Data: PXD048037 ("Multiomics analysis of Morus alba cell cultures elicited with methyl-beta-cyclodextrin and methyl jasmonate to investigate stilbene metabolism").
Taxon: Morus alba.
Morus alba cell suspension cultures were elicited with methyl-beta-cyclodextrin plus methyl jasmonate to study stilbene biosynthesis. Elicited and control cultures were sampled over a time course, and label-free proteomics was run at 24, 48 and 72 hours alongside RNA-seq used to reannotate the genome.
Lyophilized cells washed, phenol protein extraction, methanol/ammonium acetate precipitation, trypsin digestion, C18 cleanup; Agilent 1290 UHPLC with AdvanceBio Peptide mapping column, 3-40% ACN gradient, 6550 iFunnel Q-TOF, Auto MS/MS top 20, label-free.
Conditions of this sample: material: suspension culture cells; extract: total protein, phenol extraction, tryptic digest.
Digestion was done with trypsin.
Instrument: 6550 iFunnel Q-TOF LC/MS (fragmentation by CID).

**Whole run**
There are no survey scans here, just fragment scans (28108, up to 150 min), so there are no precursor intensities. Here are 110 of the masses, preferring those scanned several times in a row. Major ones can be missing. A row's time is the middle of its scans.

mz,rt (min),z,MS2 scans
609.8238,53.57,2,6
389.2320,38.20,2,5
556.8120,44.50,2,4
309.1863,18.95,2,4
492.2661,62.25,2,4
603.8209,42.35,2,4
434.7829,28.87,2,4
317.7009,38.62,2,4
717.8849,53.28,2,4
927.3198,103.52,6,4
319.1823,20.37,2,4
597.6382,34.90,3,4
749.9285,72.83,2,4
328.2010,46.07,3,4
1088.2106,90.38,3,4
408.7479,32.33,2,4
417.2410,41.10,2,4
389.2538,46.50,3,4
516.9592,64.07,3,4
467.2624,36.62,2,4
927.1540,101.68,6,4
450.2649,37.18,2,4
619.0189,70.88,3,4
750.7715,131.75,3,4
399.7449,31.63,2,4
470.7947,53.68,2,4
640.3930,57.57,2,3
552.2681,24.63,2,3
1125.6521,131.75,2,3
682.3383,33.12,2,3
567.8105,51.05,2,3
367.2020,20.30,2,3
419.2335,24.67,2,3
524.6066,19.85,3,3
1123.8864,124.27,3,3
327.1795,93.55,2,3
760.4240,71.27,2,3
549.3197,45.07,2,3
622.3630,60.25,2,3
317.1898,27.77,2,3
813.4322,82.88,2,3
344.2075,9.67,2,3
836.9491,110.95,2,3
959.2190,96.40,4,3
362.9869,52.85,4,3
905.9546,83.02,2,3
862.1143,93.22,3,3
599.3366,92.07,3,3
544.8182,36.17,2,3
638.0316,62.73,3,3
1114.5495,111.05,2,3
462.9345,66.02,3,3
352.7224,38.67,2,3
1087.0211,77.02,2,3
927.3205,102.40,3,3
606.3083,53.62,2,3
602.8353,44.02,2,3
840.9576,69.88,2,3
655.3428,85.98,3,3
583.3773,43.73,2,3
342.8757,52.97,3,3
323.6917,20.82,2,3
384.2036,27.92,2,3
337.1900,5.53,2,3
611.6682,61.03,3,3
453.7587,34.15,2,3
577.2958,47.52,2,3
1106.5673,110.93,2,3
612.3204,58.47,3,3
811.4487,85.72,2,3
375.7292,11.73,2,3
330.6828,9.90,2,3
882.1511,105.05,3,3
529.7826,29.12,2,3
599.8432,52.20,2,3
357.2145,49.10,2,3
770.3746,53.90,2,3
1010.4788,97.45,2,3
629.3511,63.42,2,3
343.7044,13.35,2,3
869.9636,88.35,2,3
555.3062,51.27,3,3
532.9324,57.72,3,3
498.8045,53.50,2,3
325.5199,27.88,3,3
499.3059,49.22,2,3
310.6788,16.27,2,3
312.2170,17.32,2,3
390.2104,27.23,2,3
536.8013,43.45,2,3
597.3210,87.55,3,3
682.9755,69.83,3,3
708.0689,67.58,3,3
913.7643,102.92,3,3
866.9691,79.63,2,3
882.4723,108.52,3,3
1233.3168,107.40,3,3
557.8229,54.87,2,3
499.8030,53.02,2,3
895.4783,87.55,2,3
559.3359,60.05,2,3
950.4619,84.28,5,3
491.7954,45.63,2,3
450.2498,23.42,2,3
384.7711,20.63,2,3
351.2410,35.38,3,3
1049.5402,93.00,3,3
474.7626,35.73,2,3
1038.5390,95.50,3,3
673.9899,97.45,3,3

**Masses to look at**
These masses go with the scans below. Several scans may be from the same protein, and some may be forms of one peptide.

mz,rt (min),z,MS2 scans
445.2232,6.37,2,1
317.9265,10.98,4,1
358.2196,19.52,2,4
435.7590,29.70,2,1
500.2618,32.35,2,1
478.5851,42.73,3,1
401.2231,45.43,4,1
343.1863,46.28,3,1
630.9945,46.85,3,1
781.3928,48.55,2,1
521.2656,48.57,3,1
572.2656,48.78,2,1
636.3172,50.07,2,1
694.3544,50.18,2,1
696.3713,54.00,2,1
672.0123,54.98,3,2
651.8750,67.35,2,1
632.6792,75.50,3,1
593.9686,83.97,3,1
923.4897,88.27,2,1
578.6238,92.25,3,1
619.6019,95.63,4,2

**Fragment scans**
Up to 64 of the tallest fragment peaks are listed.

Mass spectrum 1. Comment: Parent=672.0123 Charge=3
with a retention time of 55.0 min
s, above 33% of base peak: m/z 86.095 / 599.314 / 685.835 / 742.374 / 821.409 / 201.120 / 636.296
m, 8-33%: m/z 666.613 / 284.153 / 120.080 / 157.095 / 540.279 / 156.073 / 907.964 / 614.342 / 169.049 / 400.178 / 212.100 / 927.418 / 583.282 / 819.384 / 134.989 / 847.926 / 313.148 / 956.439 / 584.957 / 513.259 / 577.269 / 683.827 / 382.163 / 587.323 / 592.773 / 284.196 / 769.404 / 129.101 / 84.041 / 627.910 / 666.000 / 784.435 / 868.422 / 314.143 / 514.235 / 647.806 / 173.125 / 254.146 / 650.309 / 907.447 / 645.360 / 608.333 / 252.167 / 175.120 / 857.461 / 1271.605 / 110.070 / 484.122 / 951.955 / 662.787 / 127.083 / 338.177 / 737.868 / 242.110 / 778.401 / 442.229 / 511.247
Peak labels: 175.120: y(1) +R | 927.418: y(8) | 592.773: y(11)^2 +GTV | 1271.605: y(12) +S | 636.296: y(12)^2 | 685.835: y(13)^2 +V | 742.374: y(14)^2 +I | 821.409: y(16)^2 +SA | 907.447: y(18)^2 +TA | 201.120: b(2) +LS | 847.926: y(17)-H2O^2 | 284.153: b(3)-H2O | 442.229: b(5)-H2O | 513.259: b(6)-H2O | 173.125: a(2) | 666.000: parent-H2O^3 | 284.196: internal AIV | 86.095: L/I immonium | 110.070: H immonium
Interpretation: LSTASAIVSGTVLGTHDDNR
Estimated probability: 0.90
Lower-ranked matches: n/a

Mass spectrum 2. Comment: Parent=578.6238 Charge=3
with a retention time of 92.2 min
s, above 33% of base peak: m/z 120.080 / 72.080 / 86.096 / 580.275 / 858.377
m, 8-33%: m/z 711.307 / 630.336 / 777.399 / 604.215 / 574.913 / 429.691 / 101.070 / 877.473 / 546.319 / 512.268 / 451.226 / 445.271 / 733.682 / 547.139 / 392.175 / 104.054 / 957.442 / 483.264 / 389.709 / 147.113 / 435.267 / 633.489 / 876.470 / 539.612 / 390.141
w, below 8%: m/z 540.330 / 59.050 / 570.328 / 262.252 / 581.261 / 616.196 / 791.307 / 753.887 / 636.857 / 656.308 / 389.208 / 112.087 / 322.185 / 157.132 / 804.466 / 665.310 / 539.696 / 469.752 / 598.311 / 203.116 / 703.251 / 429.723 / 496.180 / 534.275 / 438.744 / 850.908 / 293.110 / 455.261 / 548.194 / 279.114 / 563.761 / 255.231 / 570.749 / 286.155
Peak labels: 322.185: y(2) +FR | 451.226: y(3) +E | 580.275: y(4) +E | 711.307: y(5) +M | 858.377: y(6) +F | 429.691: y(6)^2 | 957.442: y(7) +V | 483.264: b(5) | 630.336: b(6) +F | 777.399: b(7) +F | 389.208: b(7)^2 | 876.470: b(8) +V | 438.744: b(8)^2 | 512.268: b(9)^2 +F | 279.114: internal FM | 72.080: V immonium | 104.054: M immonium | 112.087: R-NH3 immonium | 120.080: F immonium
Interpretation: RPASAFFVFMEEFR
Estimated probability: 0.99
Lower-ranked matches: n/a

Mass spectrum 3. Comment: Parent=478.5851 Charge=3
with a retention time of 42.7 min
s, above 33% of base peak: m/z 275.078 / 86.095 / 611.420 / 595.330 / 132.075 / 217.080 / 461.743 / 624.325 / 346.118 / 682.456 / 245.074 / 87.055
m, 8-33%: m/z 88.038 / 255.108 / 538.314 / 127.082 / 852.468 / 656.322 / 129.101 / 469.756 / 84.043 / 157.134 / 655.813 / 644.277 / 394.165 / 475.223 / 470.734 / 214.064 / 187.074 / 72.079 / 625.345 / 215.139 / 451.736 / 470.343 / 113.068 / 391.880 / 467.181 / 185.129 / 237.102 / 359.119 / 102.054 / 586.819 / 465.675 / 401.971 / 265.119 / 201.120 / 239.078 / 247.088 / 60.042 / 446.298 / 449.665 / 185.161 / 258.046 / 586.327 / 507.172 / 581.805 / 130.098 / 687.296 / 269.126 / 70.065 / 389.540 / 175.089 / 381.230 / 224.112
Peak labels: 470.343: y(4) | 538.314: y(9)^2 | 595.330: y(10)^2 +N | 245.074: b(2) +DE | 359.119: b(3) +N | 129.101: y(1)-H2O | 586.327: y(10)-H2O^2 | 586.819: y(10)-NH3^2 | 88.038: a(1) | 217.080: a(2) | 70.065: P immonium | 84.043: E-H2O immonium | 86.095: L/I immonium | 87.055: N immonium | 102.054: E immonium
Interpretation: DENSKFENPILK
Estimated probability: 0.60
Lower-ranked matches: n/a

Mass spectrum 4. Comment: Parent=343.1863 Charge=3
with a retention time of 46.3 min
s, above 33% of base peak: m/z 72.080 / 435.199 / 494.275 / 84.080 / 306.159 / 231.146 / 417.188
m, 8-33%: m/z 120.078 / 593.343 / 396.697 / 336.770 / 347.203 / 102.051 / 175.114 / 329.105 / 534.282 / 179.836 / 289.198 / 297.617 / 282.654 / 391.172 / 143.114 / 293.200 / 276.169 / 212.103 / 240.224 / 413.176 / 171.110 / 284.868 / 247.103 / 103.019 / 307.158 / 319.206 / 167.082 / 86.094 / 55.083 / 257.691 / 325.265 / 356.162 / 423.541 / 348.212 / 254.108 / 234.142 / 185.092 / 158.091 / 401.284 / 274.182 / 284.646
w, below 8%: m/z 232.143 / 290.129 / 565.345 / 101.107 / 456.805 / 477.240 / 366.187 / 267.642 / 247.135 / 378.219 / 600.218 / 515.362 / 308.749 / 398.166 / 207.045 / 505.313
Peak labels: 306.159: y(2) +MR | 435.199: y(3) +E | 267.642: y(4)^2 +V | 276.169: b(2) +KF | 347.203: b(3) +A | 494.275: b(4) +F | 593.343: b(5) +V | 158.091: y(1)-NH3 | 417.188: y(3)-H2O | 101.107: a(1) | 565.345: a(5) | 72.080: V immonium | 84.080: K-NH3 immonium | 120.078: F immonium
Interpretation: KFAFVEMR
Estimated probability: 0.95
Lower-ranked matches: n/a

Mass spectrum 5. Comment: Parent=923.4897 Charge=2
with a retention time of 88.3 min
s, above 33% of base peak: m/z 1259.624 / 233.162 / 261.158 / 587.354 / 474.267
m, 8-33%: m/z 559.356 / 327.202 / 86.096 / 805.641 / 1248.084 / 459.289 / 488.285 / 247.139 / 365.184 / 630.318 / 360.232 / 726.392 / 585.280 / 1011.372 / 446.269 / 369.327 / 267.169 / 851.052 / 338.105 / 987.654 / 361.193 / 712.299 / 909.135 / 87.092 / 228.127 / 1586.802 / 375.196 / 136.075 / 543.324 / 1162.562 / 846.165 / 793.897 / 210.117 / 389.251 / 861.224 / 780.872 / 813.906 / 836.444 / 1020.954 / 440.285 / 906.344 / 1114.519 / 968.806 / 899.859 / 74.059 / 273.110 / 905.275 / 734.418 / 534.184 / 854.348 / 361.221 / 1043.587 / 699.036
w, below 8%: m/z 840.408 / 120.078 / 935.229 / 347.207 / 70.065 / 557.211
Peak labels: 459.289: y(4) | 836.444: y(7) +FTE | 1162.562: y(9) +YY | 1259.624: y(10) +P | 630.318: y(10)^2 | 261.158: b(2) +IF | 360.232: b(3) +V | 474.267: b(5) +GG | 587.354: b(6) +L | 1586.802: b(14) | 233.162: a(2) | 559.356: a(6) | 327.202: internal VGGL | 70.065: P immonium | 74.059: T immonium | 86.096: L/I immonium | 120.078: F immonium | 136.075: Y immonium
Interpretation: IFVGGLPYYFTEAQIK
Estimated probability: 0.99
Lower-ranked matches: n/a

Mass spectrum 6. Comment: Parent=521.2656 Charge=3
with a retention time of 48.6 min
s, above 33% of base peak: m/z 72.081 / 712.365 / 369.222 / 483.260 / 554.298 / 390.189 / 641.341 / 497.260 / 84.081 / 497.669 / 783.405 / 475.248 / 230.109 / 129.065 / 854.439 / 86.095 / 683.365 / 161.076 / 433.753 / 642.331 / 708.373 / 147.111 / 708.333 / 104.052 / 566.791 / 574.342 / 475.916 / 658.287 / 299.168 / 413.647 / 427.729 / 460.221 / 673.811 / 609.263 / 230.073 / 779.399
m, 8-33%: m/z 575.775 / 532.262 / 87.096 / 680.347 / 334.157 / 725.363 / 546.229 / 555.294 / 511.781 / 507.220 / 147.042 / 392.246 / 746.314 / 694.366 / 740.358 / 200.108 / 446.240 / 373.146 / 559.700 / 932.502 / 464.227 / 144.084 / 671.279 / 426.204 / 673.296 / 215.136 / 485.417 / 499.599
Peak labels: 369.222: y(3) +PPR | 483.260: y(4) +N | 554.298: y(5) +A | 641.341: y(6) +S | 712.365: y(7) +A | 783.405: y(8) +A | 854.439: y(9) +A | 427.729: y(9)^2 | 609.263: b(6) | 708.333: b(7) +V | 694.366: y(7)-H2O | 497.260: y(11)-NH3^2 | 161.076: a(2) | 299.168: internal GVAA | 72.081: V immonium | 86.095: L/I immonium | 104.052: M immonium
Interpretation: MGSYLGVAAASANPPR
Estimated probability: 0.99
Lower-ranked matches: n/a

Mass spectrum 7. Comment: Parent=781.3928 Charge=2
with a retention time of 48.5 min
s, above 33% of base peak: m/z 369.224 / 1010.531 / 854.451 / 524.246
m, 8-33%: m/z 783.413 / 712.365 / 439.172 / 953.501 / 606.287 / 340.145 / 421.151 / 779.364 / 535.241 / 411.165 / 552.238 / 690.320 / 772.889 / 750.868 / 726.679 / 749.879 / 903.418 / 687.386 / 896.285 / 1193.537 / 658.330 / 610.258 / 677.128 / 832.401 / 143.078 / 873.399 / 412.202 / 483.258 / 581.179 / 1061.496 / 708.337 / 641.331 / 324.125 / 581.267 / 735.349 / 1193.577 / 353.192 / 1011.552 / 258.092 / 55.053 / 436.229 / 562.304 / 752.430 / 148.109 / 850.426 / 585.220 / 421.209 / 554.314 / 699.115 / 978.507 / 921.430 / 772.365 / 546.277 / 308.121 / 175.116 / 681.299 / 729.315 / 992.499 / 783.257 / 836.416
Same neutral mass as scan 6, at another charge and at about the same time. The peaks in common include scan 6's b(7), y(3), y(4), y(6), y(7), y(8) and y(9).
Peak labels: 175.116: y(1) +R | 369.224: y(3) +PP | 483.258: y(4) +N | 554.314: y(5) +A | 641.331: y(6) +S | 712.365: y(7) +A | 783.413: y(8) +A | 854.451: y(9) +A | 953.501: y(10) +V | 1010.531: y(11) +G | 562.304: y(12)^2 +L | 439.172: b(4) | 552.238: b(5) +L | 708.337: b(7) +GV | 779.364: b(8) +A | 850.426: b(9) +A | 921.430: b(10) +A | 1193.577: b(13) +SAN | 836.416: y(9)-H2O | 258.092: b(3)-H2O | 421.151: b(4)-H2O | 690.320: b(7)-H2O | 832.401: b(9)-H2O | 903.418: b(10)-H2O | 1061.496: b(12)-H2O | 411.165: a(4) | 524.246: a(5) | 772.889: parent-NH3^2 | 308.121: internal GSY
Interpretation: MGSYLGVAAASANPPR
Estimated probability: 0.99
Lower-ranked matches: n/a

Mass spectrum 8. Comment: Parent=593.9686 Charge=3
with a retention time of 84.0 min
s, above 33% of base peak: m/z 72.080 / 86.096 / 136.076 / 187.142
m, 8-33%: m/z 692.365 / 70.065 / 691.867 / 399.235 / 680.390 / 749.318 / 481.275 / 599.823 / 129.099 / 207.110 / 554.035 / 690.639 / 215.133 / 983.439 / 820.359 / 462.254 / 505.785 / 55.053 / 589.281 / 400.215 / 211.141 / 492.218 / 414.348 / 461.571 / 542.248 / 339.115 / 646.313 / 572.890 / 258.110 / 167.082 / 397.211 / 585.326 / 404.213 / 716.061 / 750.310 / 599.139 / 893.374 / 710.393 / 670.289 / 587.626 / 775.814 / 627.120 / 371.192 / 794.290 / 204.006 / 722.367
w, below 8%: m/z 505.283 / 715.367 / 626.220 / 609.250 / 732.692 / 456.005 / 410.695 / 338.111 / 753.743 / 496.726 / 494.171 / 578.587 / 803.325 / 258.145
Peak labels: 404.213: y(4) | 646.313: y(6) +NQ | 749.318: y(7) +C | 820.359: y(8) +A | 983.439: y(9) +Y | 492.218: y(9)^2 | 585.326: b(6) | 258.145: y(2)-H2O | 803.325: y(8)-NH3 | 589.281: y(11)-H2O^2 | 680.390: b(7)-H2O | 187.142: a(2) | 258.110: internal ADA | 371.192: internal LADA | 72.080: V immonium | 86.096: L/I immonium | 136.076: Y immonium
Interpretation: LTLADALVYACNQGAEK
Estimated probability: 0.90
Lower-ranked matches: n/a

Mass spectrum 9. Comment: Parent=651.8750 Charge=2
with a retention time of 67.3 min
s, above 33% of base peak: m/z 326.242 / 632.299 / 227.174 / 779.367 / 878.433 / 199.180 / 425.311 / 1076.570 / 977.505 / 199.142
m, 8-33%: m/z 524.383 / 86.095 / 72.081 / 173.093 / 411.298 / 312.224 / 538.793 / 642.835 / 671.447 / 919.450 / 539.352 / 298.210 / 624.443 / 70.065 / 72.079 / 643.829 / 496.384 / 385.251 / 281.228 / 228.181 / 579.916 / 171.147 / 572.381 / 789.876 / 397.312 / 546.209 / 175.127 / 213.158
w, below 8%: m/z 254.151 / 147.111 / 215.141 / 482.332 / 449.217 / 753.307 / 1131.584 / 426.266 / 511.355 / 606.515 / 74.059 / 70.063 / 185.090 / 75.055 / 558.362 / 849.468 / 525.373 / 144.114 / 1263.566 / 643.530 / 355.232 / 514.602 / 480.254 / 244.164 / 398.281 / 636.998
Peak labels: 632.299: y(6) | 779.367: y(7) +F | 878.433: y(8) +V | 977.505: y(9) +V | 1076.570: y(10) +V | 538.793: y(10)^2 | 227.174: b(2) +LI | 326.242: b(3) +V | 425.311: b(4) +V | 524.383: b(5) +V | 671.447: b(6) +F | 480.254: y(9)-H2O^2 | 199.180: a(2) | 496.384: a(5) | 171.147: internal VV-CO | 185.090: internal PS | 199.142: internal VV | 213.158: internal IV | 298.210: internal VVV | 411.298: internal IVVV | 70.065: P immonium | 72.081: V immonium | 86.095: L/I immonium | 228.181: b(2) M+1
Interpretation: LIVVVFPSSGER
Estimated probability: 0.90
Lower-ranked matches: n/a

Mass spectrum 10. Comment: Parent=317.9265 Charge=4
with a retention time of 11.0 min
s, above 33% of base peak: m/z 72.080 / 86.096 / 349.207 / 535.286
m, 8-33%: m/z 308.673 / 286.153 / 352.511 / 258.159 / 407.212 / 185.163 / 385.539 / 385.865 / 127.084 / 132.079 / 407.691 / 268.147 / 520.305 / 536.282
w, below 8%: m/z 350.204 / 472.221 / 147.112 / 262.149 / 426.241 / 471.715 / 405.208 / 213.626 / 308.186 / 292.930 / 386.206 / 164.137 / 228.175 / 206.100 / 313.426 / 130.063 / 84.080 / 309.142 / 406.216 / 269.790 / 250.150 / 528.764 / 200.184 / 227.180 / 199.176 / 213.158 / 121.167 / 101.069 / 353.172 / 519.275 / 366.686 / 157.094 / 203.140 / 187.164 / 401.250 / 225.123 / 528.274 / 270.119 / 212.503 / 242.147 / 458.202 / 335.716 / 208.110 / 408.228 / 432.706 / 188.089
Peak labels: nothing assigned
Interpretation: not identified

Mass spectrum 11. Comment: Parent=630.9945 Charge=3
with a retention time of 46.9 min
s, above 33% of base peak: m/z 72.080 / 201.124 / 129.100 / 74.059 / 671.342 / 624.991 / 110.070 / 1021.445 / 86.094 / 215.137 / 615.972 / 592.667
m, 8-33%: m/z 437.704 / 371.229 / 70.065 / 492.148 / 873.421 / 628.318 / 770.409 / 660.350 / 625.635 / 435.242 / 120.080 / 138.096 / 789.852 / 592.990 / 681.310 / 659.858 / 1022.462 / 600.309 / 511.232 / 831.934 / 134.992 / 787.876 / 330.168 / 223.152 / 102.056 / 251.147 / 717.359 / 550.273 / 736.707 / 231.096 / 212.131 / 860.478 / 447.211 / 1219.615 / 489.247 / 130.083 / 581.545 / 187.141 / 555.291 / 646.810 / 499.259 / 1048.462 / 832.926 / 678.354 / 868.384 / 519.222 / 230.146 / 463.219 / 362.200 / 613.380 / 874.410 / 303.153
Peak labels: 74.059: y(1)^2 +K | 187.141: y(3)^2 +IL | 860.478: y(7) | 659.858: y(11)^2 | 717.359: y(12)^2 +D | 831.934: y(14)^2 +TK | 330.168: b(3) +DLT | 129.100: y(1)-H2O | 130.083: y(1)-NH3 | 201.124: a(2) | 624.991: parent-H2O^3 | 70.065: P immonium | 86.094: L/I immonium | 120.080: F immonium
Interpretation: DLTKDENSKFENPILK
Estimated probability: 0.90
Lower-ranked matches: n/a
Probable co-eluting peptide: HIETFYTEVVATHGSAK, 3+, precursor 630.65. Ions: 251.147: b(2) | 362.200: y(4) | 499.259: y(5) | 600.309: y(6) | 671.342: y(7) | 770.409: y(8)

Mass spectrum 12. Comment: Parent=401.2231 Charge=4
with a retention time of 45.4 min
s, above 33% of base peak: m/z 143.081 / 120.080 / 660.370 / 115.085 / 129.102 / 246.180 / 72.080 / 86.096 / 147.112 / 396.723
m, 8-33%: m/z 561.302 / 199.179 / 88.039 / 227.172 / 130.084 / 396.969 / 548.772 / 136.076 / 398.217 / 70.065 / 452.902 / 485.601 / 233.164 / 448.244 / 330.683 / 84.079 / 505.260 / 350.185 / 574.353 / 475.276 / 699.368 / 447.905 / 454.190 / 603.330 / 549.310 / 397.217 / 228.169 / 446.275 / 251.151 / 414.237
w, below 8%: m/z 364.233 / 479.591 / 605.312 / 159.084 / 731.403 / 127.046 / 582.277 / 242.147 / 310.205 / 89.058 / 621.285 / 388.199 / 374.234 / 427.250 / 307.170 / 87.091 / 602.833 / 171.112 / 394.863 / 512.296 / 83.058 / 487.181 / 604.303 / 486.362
Peak labels: 147.112: y(1) +K | 246.180: y(2) +V | 505.260: y(5) +SGD | 699.368: y(7) +PP | 350.185: y(7)^2 | 414.237: y(8)^2 +K | 602.833: y(11)^2 +LTY | 447.905: y(12)^3 +H | 485.601: y(13)^3 +I | 398.217: b(3) +FIH | 549.310: b(9)^2 | 452.902: b(12)^3 +SGD | 129.102: y(1)-H2O | 228.169: y(2)-H2O | 233.164: a(2) | 396.723: parent-H2O^4 | 396.969: parent-NH3^4 | 251.151: internal IH | 364.233: internal IHL | 454.190: internal PPSGD | 70.065: P immonium | 72.080: V immonium | 86.096: L/I immonium | 88.039: D immonium | 120.080: F immonium | 136.076: Y immonium | 397.217: parent-NH3^4 M+1 | 448.244: y(12)^3 M+1 | 603.330: y(11)^2 M+1
Interpretation: FIHLTYKPPSGDVK
Estimated probability: 0.99
Lower-ranked matches: n/a

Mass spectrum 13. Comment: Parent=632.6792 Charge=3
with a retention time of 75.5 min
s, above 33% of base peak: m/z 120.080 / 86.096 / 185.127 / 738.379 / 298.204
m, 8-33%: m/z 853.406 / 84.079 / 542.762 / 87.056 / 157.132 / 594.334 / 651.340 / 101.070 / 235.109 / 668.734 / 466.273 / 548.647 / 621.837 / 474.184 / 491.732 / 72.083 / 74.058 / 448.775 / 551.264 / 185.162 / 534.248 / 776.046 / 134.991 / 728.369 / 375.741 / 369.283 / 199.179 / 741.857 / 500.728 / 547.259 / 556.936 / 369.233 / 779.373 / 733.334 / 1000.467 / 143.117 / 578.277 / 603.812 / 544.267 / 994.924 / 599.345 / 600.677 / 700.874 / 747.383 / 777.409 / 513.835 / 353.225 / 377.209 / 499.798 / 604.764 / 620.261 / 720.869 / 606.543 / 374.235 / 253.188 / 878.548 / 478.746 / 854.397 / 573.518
Peak labels: 74.058: y(1)^2 +K | 374.235: y(3) +NI | 594.334: y(5) +GY | 651.340: y(6) +G | 738.379: y(7) +S | 853.406: y(8) +D | 1000.467: y(9) +F | 500.728: y(9)^2 | 551.264: y(10)^2 +T | 185.127: b(2) +LA | 448.775: b(9)^2 | 491.732: y(9)-H2O^2 | 741.857: y(14)-NH3^2 | 878.548: b(9)-H2O | 157.132: a(2) | 72.083: V immonium | 84.079: K-NH3 immonium | 86.096: L/I immonium | 87.056: N immonium | 120.080: F immonium
Interpretation: LALVGK[+43.0058]GLTFDSGGYNIK
Estimated probability: 0.40
Lower-ranked matches: n/a

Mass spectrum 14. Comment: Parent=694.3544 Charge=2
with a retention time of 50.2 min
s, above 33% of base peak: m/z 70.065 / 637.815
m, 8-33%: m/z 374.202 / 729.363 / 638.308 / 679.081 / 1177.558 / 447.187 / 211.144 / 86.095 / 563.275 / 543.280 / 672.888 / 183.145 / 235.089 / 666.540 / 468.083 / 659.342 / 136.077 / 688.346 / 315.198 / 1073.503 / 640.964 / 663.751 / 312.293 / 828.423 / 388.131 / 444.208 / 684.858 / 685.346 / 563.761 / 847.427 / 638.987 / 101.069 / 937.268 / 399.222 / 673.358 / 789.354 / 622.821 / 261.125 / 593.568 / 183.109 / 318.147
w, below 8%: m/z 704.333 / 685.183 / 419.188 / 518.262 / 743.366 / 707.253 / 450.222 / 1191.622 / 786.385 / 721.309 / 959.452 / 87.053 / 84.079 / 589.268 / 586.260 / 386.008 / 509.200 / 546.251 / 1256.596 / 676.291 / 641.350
Peak labels: 315.198: y(3) +PAK | 543.280: y(6) +GGN | 729.363: y(7) +W | 828.423: y(8) +V | 1177.558: y(11) +YGE | 637.815: y(12)^2 +P | 211.144: b(2) +IP | 374.202: b(3) +Y | 659.342: b(6) +GEV | 959.452: b(9) +WGG | 1073.503: b(10) +N | 1256.596: y(12)-H2O | 183.145: a(2) | 685.346: parent-H2O^2 | 447.187: internal PYGE | 546.251: internal PYGEV | 70.065: P immonium | 84.079: K-NH3 immonium | 86.095: L/I immonium | 136.077: Y immonium
Interpretation: IPYGEVWGGNPAK
Estimated probability: 0.99
Lower-ranked matches: n/a

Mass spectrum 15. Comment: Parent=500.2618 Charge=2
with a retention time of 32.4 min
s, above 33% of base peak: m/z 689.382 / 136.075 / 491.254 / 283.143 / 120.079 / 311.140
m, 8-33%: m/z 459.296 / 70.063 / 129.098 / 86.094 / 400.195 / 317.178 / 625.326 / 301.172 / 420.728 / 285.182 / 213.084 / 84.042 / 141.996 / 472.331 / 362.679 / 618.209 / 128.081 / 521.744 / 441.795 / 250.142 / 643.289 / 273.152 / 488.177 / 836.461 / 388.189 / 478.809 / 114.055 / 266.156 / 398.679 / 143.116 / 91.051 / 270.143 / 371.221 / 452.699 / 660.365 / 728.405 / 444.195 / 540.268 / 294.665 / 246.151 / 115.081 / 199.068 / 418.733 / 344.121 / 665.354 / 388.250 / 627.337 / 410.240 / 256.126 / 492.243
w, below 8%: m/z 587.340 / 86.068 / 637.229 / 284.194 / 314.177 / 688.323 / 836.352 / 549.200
Peak labels: 388.250: y(3) +QIK | 459.296: y(4) +A | 689.382: y(6) +TE | 836.461: y(7) +F | 418.733: y(7)^2 | 311.140: b(2) +YF | 283.143: a(2) | 491.254: parent-H2O^2 | 86.094: L/I immonium | 120.079: F immonium | 136.075: Y immonium
Interpretation: YFTEAQIK
Estimated probability: 0.80
Lower-ranked matches: n/a

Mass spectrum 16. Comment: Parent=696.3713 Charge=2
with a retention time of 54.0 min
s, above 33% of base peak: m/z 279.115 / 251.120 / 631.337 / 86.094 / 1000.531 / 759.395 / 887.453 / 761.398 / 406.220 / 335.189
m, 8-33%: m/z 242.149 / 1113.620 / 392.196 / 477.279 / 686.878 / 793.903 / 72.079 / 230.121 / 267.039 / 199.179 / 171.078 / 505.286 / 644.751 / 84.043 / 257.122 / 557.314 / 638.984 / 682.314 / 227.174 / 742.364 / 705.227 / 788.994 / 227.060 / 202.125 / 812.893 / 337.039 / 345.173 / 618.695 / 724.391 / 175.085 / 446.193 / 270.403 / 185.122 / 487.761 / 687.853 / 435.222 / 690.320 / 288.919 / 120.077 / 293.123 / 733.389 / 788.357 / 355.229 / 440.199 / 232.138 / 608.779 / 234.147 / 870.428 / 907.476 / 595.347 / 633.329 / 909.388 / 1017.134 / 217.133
Peak labels: 234.147: y(2) +SK | 335.189: y(3) +T | 631.337: y(7) | 759.395: y(8) +Q | 887.453: y(9) +Q | 1000.531: y(10) +L | 1113.620: y(11) +L | 557.314: y(11)^2 | 279.115: b(2) +FM | 392.196: b(3) +L | 505.286: b(4) +L | 761.398: b(6) +QQ | 742.364: y(8)-NH3 | 870.428: y(9)-NH3 | 435.222: y(9)-H2O^2 | 251.120: a(2) | 687.853: parent-NH3^2 | 199.179: internal LL-CO | 227.174: internal LL | 242.149: internal LQ | 257.122: internal QQ | 355.229: internal LLQ | 84.043: Q-NH3 immonium | 86.094: L/I immonium | 120.077: F immonium
Interpretation: FMLLQQPGAATSK
Estimated probability: 0.99
Lower-ranked matches: n/a

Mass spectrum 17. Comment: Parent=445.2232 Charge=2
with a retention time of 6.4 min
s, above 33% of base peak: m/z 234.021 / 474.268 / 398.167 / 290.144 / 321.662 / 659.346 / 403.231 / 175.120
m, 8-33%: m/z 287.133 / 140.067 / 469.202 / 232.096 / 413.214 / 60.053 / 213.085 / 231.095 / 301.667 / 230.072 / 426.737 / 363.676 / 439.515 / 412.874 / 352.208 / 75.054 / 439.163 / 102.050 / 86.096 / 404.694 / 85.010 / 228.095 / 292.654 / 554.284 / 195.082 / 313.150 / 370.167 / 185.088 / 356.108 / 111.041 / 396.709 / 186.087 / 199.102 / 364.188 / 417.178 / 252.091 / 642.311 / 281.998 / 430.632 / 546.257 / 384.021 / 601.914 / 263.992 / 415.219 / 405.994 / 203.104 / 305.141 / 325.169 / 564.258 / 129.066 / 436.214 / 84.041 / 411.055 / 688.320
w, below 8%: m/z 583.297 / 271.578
Peak labels: 175.120: y(1) +R | 290.144: y(2) +D | 403.231: y(3) +I | 474.268: y(4) +A | 301.667: y(5)^2 +Q | 659.346: y(6) +G | 231.095: b(2) +ET | 642.311: y(6)-NH3 | 321.662: y(6)-NH3^2 | 213.085: b(2)-H2O | 398.167: b(4)-H2O | 469.202: b(5)-H2O | 203.104: a(2) | 436.214: parent-H2O^2 | 186.087: internal GQ | 287.133: internal TGQ | 86.096: L/I immonium
Interpretation: ETGQAIDR
Estimated probability: 0.99
Lower-ranked matches: n/a

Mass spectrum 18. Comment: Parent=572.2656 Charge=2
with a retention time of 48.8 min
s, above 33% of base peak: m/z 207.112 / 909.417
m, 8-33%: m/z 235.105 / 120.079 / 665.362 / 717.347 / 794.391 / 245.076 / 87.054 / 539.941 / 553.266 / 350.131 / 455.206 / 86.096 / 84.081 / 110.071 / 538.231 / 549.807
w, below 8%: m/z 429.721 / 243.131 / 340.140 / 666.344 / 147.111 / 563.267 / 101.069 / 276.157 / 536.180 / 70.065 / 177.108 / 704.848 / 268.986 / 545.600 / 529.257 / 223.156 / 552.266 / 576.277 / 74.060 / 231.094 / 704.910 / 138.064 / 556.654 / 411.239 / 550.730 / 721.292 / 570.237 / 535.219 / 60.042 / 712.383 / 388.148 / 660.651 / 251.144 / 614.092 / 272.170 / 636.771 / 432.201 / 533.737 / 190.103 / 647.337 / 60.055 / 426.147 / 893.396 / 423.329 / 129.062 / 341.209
Peak labels: 147.111: y(1) +K | 276.157: y(2) +E | 552.266: y(4) +EF | 665.362: y(5) +I | 794.391: y(6) +E | 909.417: y(7) +D | 455.206: y(7)^2 | 235.105: b(2) +SF | 350.131: b(3) +D | 721.292: b(6) +EIE | 647.337: y(5)-H2O | 207.112: a(2) | 563.267: parent-H2O^2 | 243.131: internal EI | 245.076: internal DE | 84.081: K-NH3 immonium | 86.096: L/I immonium | 120.079: F immonium
Interpretation: SFDEIEFEK
Estimated probability: 0.99
Lower-ranked matches: n/a

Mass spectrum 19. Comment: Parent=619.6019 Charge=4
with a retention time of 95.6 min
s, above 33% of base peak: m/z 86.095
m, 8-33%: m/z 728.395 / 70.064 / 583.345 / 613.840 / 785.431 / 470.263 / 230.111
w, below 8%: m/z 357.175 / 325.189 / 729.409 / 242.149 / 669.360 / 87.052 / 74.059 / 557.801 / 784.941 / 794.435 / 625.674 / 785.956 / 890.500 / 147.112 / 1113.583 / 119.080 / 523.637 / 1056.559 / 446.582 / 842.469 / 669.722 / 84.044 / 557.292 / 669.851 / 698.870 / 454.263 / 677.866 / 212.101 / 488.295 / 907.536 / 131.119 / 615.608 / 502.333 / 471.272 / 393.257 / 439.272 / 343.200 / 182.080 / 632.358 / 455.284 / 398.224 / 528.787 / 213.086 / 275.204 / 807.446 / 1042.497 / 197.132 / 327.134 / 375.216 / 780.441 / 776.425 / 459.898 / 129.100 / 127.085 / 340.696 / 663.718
Peak labels: nothing assigned
Interpretation: unidentified

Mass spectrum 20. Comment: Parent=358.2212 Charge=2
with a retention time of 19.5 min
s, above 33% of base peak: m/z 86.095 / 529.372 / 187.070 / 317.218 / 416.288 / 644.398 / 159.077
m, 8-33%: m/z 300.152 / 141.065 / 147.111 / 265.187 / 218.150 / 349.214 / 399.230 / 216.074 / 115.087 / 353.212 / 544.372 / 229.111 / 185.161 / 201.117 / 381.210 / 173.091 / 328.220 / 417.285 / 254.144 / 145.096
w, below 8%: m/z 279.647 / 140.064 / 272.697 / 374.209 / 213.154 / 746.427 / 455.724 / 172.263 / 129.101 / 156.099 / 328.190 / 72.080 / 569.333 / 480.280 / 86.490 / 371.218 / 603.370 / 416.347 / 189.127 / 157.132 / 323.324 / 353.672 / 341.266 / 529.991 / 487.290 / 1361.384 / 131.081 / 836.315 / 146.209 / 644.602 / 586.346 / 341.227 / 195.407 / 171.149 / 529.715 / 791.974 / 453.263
Peak labels: 147.111: y(1) +K | 317.218: y(3) +AV | 416.288: y(4) +V | 529.372: y(5) +L | 265.187: y(5)^2 | 187.070: b(2) +GE | 300.152: b(3) +L | 399.230: b(4) +V | 569.333: b(6) +AV | 129.101: y(1)-H2O | 381.210: b(4)-H2O | 159.077: a(2) | 349.214: parent-H2O^2 | 72.080: V immonium | 86.095: L/I immonium
Interpretation: GELVAVK
Estimated probability: 0.50
Lower-ranked matches: n/a

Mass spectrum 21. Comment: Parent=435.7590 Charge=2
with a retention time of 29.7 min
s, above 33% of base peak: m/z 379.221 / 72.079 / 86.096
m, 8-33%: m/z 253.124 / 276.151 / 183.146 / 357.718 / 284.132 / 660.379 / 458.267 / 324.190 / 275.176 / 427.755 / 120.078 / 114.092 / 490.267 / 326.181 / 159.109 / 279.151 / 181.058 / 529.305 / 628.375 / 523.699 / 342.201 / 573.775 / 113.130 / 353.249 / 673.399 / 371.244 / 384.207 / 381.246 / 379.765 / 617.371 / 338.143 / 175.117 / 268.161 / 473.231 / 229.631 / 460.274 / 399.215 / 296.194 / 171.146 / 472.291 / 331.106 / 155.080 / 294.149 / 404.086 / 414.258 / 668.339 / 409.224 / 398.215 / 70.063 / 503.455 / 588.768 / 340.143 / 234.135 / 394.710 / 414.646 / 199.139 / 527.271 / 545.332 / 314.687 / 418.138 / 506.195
Peak labels: 175.117: y(1) +R | 490.267: y(4) +GSK[+43.0058] | 660.379: y(6) +GL | 379.221: y(7)^2 +P | 268.161: b(3) +LPG | 381.246: b(4) +L | 183.146: a(2) | 353.249: a(4) | 70.063: P immonium | 86.096: L/I immonium
Interpretation: LPGLGSK[+43.0058]R
Estimated probability: 0.70
Lower-ranked matches: ELVASPVR, probability 0.05
The evidence is split between these peptides.

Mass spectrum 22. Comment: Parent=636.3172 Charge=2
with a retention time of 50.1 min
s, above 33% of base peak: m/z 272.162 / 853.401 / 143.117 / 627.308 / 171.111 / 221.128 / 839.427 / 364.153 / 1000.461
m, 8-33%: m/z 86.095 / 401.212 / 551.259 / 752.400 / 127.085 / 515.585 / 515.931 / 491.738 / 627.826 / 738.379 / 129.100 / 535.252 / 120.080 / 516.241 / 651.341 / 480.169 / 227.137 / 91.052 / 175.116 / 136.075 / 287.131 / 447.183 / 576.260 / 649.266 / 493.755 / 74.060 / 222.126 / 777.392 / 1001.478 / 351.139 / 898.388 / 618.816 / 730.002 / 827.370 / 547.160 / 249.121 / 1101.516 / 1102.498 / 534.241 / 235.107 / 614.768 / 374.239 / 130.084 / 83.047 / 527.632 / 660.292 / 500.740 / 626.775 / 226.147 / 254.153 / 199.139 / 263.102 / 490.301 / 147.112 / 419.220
Peak labels: 147.112: y(1) +K | 374.239: y(3) +NI | 651.341: y(6) +GGY | 738.379: y(7) +S | 853.401: y(8) +D | 1000.461: y(9) +F | 500.740: y(9)^2 | 1101.516: y(10) +T | 551.259: y(10)^2 | 171.111: b(2) +GL | 272.162: b(3) +T | 419.220: b(4) +F | 898.388: b(9) | 129.100: y(1)-H2O | 130.084: y(1)-NH3 | 491.738: y(9)-H2O^2 | 254.153: b(3)-H2O | 401.212: b(4)-H2O | 516.241: b(5)-H2O | 660.292: b(7)-H2O | 143.117: a(2) | 627.308: parent-H2O^2 | 221.128: internal TF-CO | 235.107: internal FD-CO | 249.121: internal TF | 263.102: internal FD | 74.060: T immonium | 86.095: L/I immonium | 120.080: F immonium | 136.075: Y immonium
Interpretation: GLTFDSGGYNIK
Estimated probability: 0.99
Lower-ranked matches: n/a

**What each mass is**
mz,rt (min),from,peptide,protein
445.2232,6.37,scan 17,ETGQAIDR,Gamma carbonic anhydrase 1 (W9SCY1)
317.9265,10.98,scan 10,unassigned,-
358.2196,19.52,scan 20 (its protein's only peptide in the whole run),GELVAVK (uncertain),"ABC1 atypical kinase-like domain-containing protein (W9RZD2), if the peptide is right (rests on one peptide)"
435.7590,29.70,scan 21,LPGLGSK[+43.0058]R (uncertain),"Leucine aminopeptidase 3 (W9RX96), if the peptide is right"
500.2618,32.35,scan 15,YFTEAQIK (uncertain),"Splicing factor U2af large subunit B (W9QYU1), if the peptide is right"
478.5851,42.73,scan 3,DENSKFENPILK (uncertain),"Leucine aminopeptidase 3 (W9RX96), if the peptide is right"
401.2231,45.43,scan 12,FIHLTYKPPSGDVK,Leucine aminopeptidase 3 (W9RX96)
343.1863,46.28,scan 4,KFAFVEMR,Splicing factor U2af large subunit B (W9QYU1)
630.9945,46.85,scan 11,DLTKDENSKFENPILK,Leucine aminopeptidase 3 (W9RX96)
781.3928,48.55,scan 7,MGSYLGVAAASANPPR,Leucine aminopeptidase 3 (W9RX96)
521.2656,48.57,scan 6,MGSYLGVAAASANPPR,Leucine aminopeptidase 3 (W9RX96)
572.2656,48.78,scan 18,SFDEIEFEK,Gamma carbonic anhydrase 1 (W9SCY1)
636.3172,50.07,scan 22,GLTFDSGGYNIK,Leucine aminopeptidase 3 (W9RX96)
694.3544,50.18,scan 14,IPYGEVWGGNPAK,Gamma carbonic anhydrase 1 (W9SCY1)
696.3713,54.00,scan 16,FMLLQQPGAATSK,Splicing factor U2af large subunit B (W9QYU1)
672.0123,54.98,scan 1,LSTASAIVSGTVLGTHDDNR,Leucine aminopeptidase 3 (W9RX96)
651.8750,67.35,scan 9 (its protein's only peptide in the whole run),LIVVVFPSSGER,Cysteine synthase (W9SMC3) (rests on one peptide)
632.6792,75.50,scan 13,LALVGK[+43.0058]GLTFDSGGYNIK (only a guess),"Leucine aminopeptidase 3 (W9RX96), if the peptide is right"
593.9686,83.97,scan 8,LTLADALVYACNQGAEK,Leucine aminopeptidase 3 (W9RX96)
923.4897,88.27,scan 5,IFVGGLPYYFTEAQIK,Splicing factor U2af large subunit B (W9QYU1)
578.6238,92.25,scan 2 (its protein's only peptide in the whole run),RPASAFFVFMEEFR,High mobility group B protein 2 (W9RJ53) (rests on one peptide)
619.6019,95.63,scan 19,unassigned,-

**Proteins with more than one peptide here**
- Scans 1, 6, 7, 8, 11, 12 and 22: 6 peptides of Leucine aminopeptidase 3 (L484_002874, W9RX96, Morus notabilis). These scans cover residues 101-116, 205-224, 311-340, 349-360 and 438-454 of its 579 residues. Scans 3, 13 and 21 may belong here too.
- Scans 4, 5 and 16: 3 peptides of Splicing factor U2af large subunit B (L484_014621, W9QYU1, Morus notabilis). These scans cover residues 311-318, 385-400 and 486-498 of its 599 residues. Scan 15 may belong here too.
- Scans 14, 17 and 18: 3 peptides of Gamma carbonic anhydrase 1 (L484_026755, W9SCY1, Morus notabilis). These scans cover residues 17-24, 175-187 and 221-229 of its 271 residues.